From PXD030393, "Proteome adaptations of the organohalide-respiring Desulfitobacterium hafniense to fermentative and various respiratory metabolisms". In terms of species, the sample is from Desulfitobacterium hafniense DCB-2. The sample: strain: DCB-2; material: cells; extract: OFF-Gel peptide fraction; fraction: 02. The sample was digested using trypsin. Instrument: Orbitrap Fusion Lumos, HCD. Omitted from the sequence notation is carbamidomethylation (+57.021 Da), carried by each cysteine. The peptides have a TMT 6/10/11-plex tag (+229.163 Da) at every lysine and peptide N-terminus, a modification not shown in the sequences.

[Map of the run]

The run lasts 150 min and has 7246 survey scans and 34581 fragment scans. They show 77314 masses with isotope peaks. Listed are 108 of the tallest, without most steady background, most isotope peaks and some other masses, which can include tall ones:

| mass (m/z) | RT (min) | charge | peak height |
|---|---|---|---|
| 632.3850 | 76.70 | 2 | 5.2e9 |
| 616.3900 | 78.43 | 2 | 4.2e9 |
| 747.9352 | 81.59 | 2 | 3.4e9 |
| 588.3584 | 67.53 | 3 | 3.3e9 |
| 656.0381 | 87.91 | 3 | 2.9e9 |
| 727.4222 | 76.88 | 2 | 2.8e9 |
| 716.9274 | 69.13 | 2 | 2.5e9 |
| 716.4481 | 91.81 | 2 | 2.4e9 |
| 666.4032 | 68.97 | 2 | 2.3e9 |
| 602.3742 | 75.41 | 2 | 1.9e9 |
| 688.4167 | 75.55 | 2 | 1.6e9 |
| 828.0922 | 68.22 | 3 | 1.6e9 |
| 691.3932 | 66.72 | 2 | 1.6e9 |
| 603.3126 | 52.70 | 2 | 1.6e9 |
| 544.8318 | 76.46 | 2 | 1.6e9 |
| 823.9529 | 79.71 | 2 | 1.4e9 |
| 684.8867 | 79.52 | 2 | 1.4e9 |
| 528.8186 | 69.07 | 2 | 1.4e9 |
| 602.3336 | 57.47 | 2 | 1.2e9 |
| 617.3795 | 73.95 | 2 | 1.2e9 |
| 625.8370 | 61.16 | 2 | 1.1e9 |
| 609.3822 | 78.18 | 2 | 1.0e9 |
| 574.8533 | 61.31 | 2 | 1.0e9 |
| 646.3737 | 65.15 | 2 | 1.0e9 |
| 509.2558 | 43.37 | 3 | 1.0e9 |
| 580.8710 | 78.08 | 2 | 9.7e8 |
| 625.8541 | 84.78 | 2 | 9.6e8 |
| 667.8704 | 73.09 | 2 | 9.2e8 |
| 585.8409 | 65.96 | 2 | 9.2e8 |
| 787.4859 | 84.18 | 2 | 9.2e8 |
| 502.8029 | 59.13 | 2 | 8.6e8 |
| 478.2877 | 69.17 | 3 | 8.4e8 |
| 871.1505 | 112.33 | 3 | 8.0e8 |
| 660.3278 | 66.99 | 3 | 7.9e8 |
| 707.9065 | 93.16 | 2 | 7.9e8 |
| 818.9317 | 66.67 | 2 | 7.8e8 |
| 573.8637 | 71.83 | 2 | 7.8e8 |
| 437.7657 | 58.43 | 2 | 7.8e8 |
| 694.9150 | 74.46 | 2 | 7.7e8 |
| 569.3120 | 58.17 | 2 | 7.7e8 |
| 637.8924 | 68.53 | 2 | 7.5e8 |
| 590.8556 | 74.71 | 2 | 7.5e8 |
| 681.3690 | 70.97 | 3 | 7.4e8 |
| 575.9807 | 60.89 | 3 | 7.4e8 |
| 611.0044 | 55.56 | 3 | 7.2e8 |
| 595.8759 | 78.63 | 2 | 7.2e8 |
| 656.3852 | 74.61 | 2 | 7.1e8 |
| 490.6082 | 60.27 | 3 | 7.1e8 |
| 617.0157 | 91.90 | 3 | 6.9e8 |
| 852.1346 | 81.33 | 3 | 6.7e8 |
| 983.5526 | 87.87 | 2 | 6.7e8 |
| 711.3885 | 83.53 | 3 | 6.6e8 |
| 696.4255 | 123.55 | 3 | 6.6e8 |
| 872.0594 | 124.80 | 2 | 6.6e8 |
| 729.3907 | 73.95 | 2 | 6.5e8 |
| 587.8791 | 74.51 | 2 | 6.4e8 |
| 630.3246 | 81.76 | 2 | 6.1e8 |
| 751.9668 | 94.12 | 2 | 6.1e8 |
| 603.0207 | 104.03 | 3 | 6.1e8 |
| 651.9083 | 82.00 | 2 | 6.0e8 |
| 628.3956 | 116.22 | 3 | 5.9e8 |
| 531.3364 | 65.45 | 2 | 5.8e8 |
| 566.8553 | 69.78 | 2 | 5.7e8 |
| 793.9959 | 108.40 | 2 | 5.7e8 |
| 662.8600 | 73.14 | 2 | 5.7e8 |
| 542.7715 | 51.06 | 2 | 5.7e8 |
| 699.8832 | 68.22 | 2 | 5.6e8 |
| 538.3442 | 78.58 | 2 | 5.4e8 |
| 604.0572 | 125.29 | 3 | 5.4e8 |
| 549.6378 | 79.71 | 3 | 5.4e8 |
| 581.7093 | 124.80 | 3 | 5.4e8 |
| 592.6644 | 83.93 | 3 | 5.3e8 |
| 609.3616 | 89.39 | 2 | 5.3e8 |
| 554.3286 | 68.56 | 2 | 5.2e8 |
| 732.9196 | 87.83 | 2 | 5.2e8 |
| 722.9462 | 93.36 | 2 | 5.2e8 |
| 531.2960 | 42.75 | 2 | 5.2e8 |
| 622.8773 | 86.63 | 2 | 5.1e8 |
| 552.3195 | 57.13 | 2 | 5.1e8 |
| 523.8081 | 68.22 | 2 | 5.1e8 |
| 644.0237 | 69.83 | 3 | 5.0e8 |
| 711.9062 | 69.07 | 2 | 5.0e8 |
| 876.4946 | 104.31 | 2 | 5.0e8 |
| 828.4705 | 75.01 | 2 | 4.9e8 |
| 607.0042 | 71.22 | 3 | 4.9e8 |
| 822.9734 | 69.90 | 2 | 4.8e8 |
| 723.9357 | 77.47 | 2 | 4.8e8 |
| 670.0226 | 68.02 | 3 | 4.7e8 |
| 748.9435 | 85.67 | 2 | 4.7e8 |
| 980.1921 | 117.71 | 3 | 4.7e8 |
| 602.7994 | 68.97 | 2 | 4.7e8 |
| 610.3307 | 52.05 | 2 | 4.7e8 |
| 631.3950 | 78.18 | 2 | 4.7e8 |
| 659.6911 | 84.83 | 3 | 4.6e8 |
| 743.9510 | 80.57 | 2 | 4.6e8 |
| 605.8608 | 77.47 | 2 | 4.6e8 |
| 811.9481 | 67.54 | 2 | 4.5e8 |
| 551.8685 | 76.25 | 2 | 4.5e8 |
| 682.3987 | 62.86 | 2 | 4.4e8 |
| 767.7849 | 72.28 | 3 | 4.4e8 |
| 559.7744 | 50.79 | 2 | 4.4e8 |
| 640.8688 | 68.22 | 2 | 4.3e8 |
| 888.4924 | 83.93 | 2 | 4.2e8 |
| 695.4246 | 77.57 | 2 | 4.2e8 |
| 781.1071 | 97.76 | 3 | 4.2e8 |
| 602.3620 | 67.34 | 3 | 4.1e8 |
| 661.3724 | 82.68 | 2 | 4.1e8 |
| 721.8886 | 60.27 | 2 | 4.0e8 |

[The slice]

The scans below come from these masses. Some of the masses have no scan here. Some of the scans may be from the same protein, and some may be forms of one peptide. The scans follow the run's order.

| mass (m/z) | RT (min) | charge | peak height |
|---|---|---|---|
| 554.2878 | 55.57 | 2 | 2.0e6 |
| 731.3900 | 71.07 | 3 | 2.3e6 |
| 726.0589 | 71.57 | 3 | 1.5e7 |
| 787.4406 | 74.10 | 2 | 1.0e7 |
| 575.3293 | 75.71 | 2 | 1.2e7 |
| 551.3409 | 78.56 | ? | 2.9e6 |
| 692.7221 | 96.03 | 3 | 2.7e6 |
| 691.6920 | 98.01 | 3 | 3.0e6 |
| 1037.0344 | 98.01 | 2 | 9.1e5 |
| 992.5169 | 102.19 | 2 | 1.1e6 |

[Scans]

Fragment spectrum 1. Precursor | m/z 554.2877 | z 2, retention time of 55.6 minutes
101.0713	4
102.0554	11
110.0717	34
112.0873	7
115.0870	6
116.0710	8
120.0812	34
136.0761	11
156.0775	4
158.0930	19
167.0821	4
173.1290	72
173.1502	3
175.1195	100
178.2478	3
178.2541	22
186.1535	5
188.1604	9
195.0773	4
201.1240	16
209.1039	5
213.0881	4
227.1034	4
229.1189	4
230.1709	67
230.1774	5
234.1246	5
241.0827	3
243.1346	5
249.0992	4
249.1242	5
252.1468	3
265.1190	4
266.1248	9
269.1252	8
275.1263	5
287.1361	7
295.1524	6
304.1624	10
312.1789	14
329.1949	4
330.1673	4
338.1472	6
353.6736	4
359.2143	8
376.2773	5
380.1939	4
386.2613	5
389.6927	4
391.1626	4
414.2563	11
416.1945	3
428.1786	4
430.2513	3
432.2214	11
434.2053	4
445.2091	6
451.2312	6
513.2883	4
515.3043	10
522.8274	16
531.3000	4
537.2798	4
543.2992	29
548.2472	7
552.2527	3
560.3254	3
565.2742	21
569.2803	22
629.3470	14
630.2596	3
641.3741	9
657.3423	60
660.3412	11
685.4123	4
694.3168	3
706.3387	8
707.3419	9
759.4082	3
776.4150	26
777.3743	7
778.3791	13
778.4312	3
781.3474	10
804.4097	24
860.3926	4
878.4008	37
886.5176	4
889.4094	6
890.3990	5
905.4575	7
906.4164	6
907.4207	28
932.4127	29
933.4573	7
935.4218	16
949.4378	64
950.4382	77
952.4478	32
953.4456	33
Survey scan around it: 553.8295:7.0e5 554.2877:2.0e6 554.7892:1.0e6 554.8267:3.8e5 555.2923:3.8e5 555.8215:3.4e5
What it could be:
1) PSENFER [0.99]
From: Glycosyl transferase group 1 (Dhaf_4176, B8FTU2)
Identified fragments: 175.1195: y1, 304.1624: y2, 451.2312: y3, 565.2742: y4, 694.3168: y5, 781.3474: y6, 414.2563: b2, 543.2992: b3, 657.3423: b4, 804.4097: b5, 933.4573: b6, 158.0930: y1-NH3, 287.1361: y2-NH3, 434.2053: y3-NH3, 548.2472: y4-NH3, 386.2613: a2, 515.3043: a3, 629.3470: a4, 776.4150: a5, 905.4575: a6, 391.1626: ENF internal, 102.0554: E immonium, 112.0873: R-NH3 immonium, 120.0812: F immonium, 230.1709: whole tag

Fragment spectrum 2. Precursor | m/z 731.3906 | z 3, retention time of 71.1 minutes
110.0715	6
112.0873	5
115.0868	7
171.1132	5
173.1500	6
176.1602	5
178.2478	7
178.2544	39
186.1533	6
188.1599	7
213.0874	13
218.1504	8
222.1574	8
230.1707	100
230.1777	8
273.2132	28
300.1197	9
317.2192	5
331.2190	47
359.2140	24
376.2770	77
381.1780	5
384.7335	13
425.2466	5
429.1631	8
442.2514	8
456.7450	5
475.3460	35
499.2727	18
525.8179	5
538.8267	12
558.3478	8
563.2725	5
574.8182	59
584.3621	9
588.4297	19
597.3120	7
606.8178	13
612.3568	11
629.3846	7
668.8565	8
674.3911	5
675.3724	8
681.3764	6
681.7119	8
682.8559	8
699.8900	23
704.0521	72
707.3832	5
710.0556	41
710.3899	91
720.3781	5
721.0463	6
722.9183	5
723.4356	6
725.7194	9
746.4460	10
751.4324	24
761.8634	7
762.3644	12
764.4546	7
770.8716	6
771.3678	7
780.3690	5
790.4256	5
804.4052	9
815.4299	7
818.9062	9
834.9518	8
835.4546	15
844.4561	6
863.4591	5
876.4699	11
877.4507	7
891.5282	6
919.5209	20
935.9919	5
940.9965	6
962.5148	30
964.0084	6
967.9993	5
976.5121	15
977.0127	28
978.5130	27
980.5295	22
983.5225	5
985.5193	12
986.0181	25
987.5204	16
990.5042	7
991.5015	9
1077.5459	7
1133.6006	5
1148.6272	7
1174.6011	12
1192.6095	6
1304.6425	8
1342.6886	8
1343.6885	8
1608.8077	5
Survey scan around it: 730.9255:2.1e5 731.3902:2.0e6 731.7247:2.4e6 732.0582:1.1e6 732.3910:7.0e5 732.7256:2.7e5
What it could be: unidentified

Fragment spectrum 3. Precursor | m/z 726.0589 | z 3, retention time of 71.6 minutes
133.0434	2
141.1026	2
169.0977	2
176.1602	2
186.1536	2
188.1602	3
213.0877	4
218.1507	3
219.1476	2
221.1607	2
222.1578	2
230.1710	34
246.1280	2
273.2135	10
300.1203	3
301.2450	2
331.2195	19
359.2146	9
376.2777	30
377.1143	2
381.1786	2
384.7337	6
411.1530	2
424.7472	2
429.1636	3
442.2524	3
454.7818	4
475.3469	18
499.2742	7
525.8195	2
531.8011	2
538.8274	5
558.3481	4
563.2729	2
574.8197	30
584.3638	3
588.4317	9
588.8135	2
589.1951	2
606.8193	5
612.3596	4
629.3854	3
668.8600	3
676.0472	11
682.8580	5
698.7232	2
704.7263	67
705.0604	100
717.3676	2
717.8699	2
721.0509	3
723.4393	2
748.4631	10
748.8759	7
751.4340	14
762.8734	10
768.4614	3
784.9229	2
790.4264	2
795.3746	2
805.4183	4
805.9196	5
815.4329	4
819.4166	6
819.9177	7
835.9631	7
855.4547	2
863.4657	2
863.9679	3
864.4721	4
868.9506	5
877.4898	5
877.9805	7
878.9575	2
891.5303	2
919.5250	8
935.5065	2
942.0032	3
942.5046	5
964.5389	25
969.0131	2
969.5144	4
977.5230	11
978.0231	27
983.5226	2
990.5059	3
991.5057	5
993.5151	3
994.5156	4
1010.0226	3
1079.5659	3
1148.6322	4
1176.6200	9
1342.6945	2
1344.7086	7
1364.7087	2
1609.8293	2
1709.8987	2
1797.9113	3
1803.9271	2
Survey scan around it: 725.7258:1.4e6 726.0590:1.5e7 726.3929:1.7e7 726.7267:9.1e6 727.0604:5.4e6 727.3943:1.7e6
What it could be:
1) EM[+15.9949]GIRPAPDSECLVK [0.99]
From: Formylmethanofuran dehydrogenase subunit E region (Dhaf_2992, B8FYU2)
Identified fragments: 376.2777: y1, 475.3469: y2, 588.4317: y3, 748.4631: y4, 964.5389: y6, 1079.5659: y7, 1176.6200: y8, 588.8135: y8^2, 1344.7086: y10, 835.9631: y13^2, 359.2146: b1, 563.2729: b3, 606.8193: b9^2, 442.2524: b2-CH4SO, 499.2742: b3-CH4SO, 612.3596: b4-CH4SO, 768.4614: b5-CH4SO, 815.4329: b5-NH3, 983.5226: b7-NH3, 1148.6322: b9-CH4SO, 1364.7087: b11-CH4SO, 331.2195: a1, 704.7263: prec-CH4SO^3, 300.1203: PDS internal, 377.1143: SEC internal, 381.1786: PAPD internal, 429.1636: PDSE internal, 589.1951: PDSEC internal, 133.0434: C(cam) immonium, 230.1710: whole tag, 705.0604: prec-CH4SO^3 iso1

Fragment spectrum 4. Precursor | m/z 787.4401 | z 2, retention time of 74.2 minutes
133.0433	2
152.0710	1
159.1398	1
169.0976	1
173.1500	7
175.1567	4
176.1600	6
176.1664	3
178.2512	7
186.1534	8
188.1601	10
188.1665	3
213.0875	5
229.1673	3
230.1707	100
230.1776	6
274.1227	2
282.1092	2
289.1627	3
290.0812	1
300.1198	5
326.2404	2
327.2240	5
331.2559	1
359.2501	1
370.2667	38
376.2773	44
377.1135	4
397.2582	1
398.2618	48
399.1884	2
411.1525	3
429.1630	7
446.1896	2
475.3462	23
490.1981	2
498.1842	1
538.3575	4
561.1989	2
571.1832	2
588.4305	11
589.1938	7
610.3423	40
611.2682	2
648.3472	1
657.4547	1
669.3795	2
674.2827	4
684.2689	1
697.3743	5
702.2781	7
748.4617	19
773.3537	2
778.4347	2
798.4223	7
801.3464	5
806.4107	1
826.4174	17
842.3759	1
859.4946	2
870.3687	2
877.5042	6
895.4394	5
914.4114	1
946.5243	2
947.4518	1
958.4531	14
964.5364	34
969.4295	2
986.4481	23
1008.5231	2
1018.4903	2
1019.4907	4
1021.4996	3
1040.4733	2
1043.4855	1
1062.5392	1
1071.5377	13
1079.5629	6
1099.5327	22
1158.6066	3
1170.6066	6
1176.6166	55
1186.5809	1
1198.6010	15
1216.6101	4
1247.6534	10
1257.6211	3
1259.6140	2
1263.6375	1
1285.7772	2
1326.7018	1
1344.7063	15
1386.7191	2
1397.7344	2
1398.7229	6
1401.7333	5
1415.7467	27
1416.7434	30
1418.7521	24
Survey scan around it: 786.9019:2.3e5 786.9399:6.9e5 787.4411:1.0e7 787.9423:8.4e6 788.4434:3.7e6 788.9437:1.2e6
Compared with scan 3, the neutral mass is about 602.29 Da lighter. Shared peaks include that scan's y1, y2, y3, y4, y6, y7 and y8.
What it could be:
1) PAPDSECLVK [0.99]
From: Formylmethanofuran dehydrogenase subunit E region (Dhaf_2992, B8FYU2)
Identified fragments: 376.2773: y1, 475.3462: y2, 588.4305: y3, 748.4617: y4, 877.5042: y5, 964.5364: y6, 1079.5629: y7, 1176.6166: y8, 1247.6534: y9, 327.2240: b1, 398.2618: b2, 610.3423: b4, 697.3743: b5, 826.4174: b6, 986.4481: b7, 1099.5327: b8, 1198.6010: b9, 359.2501: y1-NH3, 859.4946: y5-H2O, 946.5243: y6-H2O, 1062.5392: y7-NH3, 1158.6066: y8-H2O, 370.2667: a2, 669.3795: a5, 798.4223: a6, 958.4531: a7, 1071.5377: a8, 1170.6066: a9, 778.4347: prec-H2O^2, 169.0976: AP internal, 213.0875: PD internal, 274.1227: CL internal, 282.1092: PDS-H2O internal, 290.0812: EC internal, 300.1198: PDS internal, 377.1135: SEC internal, 429.1630: PDSE internal, 490.1981: SECL internal, 589.1938: PDSEC internal, 702.2781: PDSECL internal, 133.0433: C(cam) immonium, 230.1707: whole tag

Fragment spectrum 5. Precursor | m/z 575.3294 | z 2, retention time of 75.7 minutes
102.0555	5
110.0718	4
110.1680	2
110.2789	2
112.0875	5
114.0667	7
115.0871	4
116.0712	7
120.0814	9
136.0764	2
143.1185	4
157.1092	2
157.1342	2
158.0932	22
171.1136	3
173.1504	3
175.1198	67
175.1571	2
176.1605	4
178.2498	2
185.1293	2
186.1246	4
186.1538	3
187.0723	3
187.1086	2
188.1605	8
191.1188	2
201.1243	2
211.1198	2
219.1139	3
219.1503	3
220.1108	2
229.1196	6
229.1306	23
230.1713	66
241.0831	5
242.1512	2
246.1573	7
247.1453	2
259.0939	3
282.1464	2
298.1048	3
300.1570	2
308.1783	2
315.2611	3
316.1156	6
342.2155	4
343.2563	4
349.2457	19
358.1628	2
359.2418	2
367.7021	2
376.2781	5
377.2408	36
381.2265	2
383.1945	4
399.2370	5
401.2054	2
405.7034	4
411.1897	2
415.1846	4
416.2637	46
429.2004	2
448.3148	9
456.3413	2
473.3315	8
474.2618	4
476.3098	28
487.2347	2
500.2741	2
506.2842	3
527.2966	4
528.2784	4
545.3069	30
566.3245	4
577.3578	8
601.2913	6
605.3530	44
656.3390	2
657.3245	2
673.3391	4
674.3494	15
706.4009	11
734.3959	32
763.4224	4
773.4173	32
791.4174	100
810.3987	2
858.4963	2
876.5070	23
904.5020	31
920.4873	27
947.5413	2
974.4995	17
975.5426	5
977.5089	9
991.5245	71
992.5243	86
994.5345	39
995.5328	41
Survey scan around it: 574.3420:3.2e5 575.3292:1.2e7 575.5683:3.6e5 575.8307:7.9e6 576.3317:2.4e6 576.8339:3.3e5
What it could be:
1) FVEEGLAR [0.99]
From: tRNA/rRNA methyltransferase (SpoU) (Dhaf_0218, B8FZK3)
Identified fragments: 175.1198: y1, 246.1573: y2, 359.2418: y3, 416.2637: y4, 545.3069: y5, 674.3494: y6, 773.4173: y7, 377.2408: b1, 476.3098: b2, 605.3530: b3, 734.3959: b4, 791.4174: b5, 904.5020: b6, 975.5426: b7, 157.1092: y1-H2O, 158.0932: y1-NH3, 229.1306: y2-NH3, 342.2155: y3-NH3, 399.2370: y4-NH3, 527.2966: y5-H2O, 528.2784: y5-NH3, 656.3390: y6-H2O, 657.3245: y6-NH3, 349.2457: a1, 448.3148: a2, 577.3578: a3, 706.4009: a4, 763.4224: a5, 876.5070: a6, 947.5413: a7, 566.3245: prec-H2O^2, 143.1185: GL-CO internal, 157.1342: LA-CO internal, 171.1136: GL internal, 185.1293: LA internal, 187.0723: EG internal, 201.1243: VE-CO internal, 229.1196: VE internal, 241.0831: EE-H2O internal, 242.1512: GLA internal, 259.0939: EE internal, 282.1464: EGL-H2O internal, 298.1048: EEG-H2O internal, 300.1570: EGL internal, 316.1156: EEG internal, 358.1628: VEE internal, 415.1846: VEEG internal, 429.2004: EEGL internal, 102.0555: E immonium, 112.0875: R-NH3 immonium, 120.0814: F immonium, 230.1713: whole tag

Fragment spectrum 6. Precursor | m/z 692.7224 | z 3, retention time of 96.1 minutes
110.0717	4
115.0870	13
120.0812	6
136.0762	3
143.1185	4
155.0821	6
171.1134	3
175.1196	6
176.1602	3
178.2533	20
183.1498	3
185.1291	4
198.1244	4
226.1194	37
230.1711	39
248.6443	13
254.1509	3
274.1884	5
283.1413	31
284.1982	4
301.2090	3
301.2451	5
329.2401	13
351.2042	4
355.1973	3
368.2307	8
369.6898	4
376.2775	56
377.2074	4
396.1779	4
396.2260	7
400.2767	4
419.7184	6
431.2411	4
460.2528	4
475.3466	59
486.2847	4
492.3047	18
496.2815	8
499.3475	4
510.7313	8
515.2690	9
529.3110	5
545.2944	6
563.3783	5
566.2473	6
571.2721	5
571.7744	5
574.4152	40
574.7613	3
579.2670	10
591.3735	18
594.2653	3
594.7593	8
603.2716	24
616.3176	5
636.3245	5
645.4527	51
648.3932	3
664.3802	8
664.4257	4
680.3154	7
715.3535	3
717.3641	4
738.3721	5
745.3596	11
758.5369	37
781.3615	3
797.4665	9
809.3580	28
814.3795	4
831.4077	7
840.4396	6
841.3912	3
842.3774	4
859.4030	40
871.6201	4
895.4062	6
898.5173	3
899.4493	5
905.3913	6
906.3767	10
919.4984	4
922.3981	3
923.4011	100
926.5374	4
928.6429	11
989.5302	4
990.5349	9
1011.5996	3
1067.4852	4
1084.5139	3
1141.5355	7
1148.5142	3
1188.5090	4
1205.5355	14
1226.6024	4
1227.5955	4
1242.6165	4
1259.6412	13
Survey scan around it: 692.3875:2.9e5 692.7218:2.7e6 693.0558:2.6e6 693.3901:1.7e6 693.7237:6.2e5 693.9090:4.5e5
What it could be:
1) M[+15.9949]SDTENPQGILAVVK [0.99]
From: tRNA/rRNA methyltransferase (SpoU) (Dhaf_0218, B8FZK3)
Identified fragments: 376.2775: y1, 475.3466: y2, 574.4152: y3, 645.4527: y4, 758.5369: y5, 871.6201: y6, 928.6429: y7, 377.2074: b1, 579.2670: b3, 680.3154: b4, 809.3580: b5, 923.4011: b6, 1148.5142: b8, 1205.5355: b9, 515.2690: b3-CH4SO, 616.3176: b4-CH4SO, 745.3596: b5-CH4SO, 859.4030: b6-CH4SO, 905.3913: b6-H2O, 906.3767: b6-NH3, 1084.5139: b8-CH4SO, 1141.5355: b9-CH4SO, 1188.5090: b9-NH3, 781.3615: a5, 895.4062: a6, 143.1185: GI-CO internal, 171.1134: GI internal, 185.1291: LA internal, 198.1244: PQ-CO internal, 226.1194: PQ internal, 283.1413: PQG internal, 284.1982: GIL internal, 396.2260: PQGI internal, 230.1711: whole tag

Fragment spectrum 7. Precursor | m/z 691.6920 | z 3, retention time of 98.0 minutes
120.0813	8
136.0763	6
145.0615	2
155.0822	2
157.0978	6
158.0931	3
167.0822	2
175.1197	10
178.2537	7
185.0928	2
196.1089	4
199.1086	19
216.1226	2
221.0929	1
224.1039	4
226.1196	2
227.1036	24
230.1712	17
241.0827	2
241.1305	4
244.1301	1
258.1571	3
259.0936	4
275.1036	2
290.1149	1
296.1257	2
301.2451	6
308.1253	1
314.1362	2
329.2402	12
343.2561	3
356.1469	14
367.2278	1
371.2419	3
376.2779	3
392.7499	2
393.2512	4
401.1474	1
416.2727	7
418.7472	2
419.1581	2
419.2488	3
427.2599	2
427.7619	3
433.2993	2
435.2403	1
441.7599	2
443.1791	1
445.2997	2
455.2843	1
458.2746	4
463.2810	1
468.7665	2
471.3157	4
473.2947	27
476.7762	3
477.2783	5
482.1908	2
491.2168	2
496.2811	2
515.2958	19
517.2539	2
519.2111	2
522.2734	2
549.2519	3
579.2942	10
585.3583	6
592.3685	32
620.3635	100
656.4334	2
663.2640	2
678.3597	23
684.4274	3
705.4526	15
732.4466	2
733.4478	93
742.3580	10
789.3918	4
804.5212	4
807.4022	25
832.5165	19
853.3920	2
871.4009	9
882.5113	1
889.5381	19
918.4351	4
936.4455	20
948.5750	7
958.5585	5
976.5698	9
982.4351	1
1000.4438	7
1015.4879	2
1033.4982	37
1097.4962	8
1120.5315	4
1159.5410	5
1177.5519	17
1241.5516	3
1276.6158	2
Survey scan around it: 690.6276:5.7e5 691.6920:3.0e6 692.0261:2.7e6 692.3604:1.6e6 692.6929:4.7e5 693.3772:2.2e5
What it could be:
1) VSGFLVGSPEEYGSIM[+15.9949]R [0.99]
From: Glycosyl transferase group 1 (Dhaf_4176, B8FTU2)
Identified fragments: 175.1197: y1, 435.2403: y3, 522.2734: y4, 579.2942: y5, 742.3580: y6, 871.4009: y7, 1000.4438: y8, 1097.4962: y9, 549.2519: y9^2, 1241.5516: y11, 329.2402: b1, 416.2727: b2, 473.2947: b3, 620.3635: b4, 733.4478: b5, 832.5165: b6, 889.5381: b7, 976.5698: b8, 158.0931: y1-NH3, 258.1571: y2-CH4SO, 371.2419: y3-CH4SO, 458.2746: y4-CH4SO, 515.2958: y5-CH4SO, 678.3597: y6-CH4SO, 807.4022: y7-CH4SO, 853.3920: y7-H2O, 936.4455: y8-CH4SO, 982.4351: y8-H2O, 1033.4982: y9-CH4SO, 517.2539: y9-CH4SO^2, 1120.5315: y10-CH4SO, 1177.5519: y11-CH4SO, 1276.6158: y12-CH4SO, 455.2843: b3-H2O, 958.5585: b8-H2O, 301.2451: a1, 445.2997: a3, 592.3685: a4, 705.4526: a5, 804.5212: a6, 948.5750: a8, 145.0615: SG internal, 157.0978: VG internal, 167.0822: SP-H2O internal, 185.0928: SP internal, 199.1086: PE-CO internal, 221.0929: YG internal, 226.1196: VGS-H2O internal, 227.1036: PE internal, 241.0827: EE-H2O internal, 244.1301: VGS internal, 259.0936: EE internal, 290.1149: YGS-H2O internal, 296.1257: SPE-H2O internal, 308.1253: YGS internal, 314.1362: SPE internal, 356.1469: PEE internal, 443.1791: SPEE internal, 519.2111: PEEY internal, 663.2640: PEEYGS internal, 120.0813: F immonium, 136.0763: Y immonium, 230.1712: whole tag

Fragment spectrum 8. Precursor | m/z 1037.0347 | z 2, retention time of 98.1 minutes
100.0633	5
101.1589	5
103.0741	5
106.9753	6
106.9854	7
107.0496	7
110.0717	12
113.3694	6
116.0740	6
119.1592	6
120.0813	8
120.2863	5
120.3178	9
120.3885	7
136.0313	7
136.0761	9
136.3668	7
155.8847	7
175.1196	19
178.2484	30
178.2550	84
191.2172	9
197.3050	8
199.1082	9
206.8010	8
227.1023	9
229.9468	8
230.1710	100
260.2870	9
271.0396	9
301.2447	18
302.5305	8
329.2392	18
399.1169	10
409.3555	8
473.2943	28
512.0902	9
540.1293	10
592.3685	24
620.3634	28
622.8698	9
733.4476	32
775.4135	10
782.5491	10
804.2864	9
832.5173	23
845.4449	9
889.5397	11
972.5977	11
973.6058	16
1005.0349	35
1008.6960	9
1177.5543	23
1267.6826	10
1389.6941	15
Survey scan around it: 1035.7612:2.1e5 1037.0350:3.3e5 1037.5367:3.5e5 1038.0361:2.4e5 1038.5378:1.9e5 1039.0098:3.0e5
The same neutral mass as scan 7, in a different charge state and at about the same time. The peaks in common include that scan's b1, b3, b4, b5, b6, b7 and y1.
What it could be:
1) VSGFLVGSPEEYGSIM[+15.9949]R [0.90]
From: Glycosyl transferase group 1 (Dhaf_4176, B8FTU2)
Identified fragments: 175.1196: y1, 329.2392: b1, 473.2943: b3, 620.3634: b4, 733.4476: b5, 832.5173: b6, 889.5397: b7, 1177.5543: y11-CH4SO, 301.2447: a1, 592.3685: a4, 1005.0349: prec-CH4SO^2, 120.0813: F immonium, 136.0761: Y immonium, 230.1710: whole tag

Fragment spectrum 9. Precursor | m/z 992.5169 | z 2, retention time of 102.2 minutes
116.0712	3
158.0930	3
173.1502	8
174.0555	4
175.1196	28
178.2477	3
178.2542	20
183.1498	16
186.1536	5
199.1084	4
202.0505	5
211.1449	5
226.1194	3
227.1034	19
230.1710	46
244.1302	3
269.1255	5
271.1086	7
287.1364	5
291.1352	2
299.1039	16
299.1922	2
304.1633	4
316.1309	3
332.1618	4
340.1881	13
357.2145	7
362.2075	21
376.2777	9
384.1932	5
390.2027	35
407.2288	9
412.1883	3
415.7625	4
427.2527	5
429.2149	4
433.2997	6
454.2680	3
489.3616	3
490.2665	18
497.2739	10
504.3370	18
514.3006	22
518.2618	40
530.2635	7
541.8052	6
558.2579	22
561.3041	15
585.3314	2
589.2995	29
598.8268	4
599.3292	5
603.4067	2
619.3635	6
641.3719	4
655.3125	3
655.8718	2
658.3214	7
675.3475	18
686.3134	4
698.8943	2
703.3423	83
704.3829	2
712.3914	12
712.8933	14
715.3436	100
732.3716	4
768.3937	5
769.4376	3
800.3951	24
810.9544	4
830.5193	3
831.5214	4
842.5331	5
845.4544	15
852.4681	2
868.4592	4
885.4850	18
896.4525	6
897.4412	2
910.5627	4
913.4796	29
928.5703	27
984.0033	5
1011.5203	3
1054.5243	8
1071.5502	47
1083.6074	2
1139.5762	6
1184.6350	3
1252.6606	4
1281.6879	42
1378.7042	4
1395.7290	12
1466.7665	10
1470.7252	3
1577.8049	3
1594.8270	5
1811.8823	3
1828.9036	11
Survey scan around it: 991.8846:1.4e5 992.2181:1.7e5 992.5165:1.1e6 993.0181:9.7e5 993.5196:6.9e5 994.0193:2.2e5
What it could be: not identified

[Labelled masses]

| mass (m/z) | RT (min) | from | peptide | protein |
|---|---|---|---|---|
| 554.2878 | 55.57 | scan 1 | PSENFER | Glycosyl transferase group 1 (B8FTU2) |
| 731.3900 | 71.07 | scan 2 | unassigned | - |
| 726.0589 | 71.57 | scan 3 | EM[+15.9949]GIRPAPDSECLVK | Formylmethanofuran dehydrogenase subunit E region (B8FYU2) |
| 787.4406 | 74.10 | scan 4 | PAPDSECLVK | Formylmethanofuran dehydrogenase subunit E region (B8FYU2) |
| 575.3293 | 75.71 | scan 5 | FVEEGLAR | tRNA/rRNA methyltransferase (SpoU) (B8FZK3) |
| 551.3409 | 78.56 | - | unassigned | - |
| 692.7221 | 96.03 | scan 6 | M[+15.9949]SDTENPQGILAVVK | tRNA/rRNA methyltransferase (SpoU) (B8FZK3) |
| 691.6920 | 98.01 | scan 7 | VSGFLVGSPEEYGSIM[+15.9949]R | Glycosyl transferase group 1 (B8FTU2) |
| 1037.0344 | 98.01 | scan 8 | VSGFLVGSPEEYGSIM[+15.9949]R | Glycosyl transferase group 1 (B8FTU2) |
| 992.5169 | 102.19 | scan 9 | unassigned | - |

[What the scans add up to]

- Scans 1, 7 and 8: 2 peptides of Glycosyl transferase group 1 (Dhaf_4176, B8FTU2). These scans cover residues 283-299 and 325-331 of its 353 residues.
- Scans 3 and 4: 2 peptides of Formylmethanofuran dehydrogenase subunit E region (Dhaf_2992, B8FYU2). These scans cover residues 35-49 of its 152 residues.
- Scans 5 and 6: 2 peptides of tRNA/rRNA methyltransferase (SpoU) (Dhaf_0218, B8FZK3). These scans cover residues 35-42 and 85-99 of its 271 residues.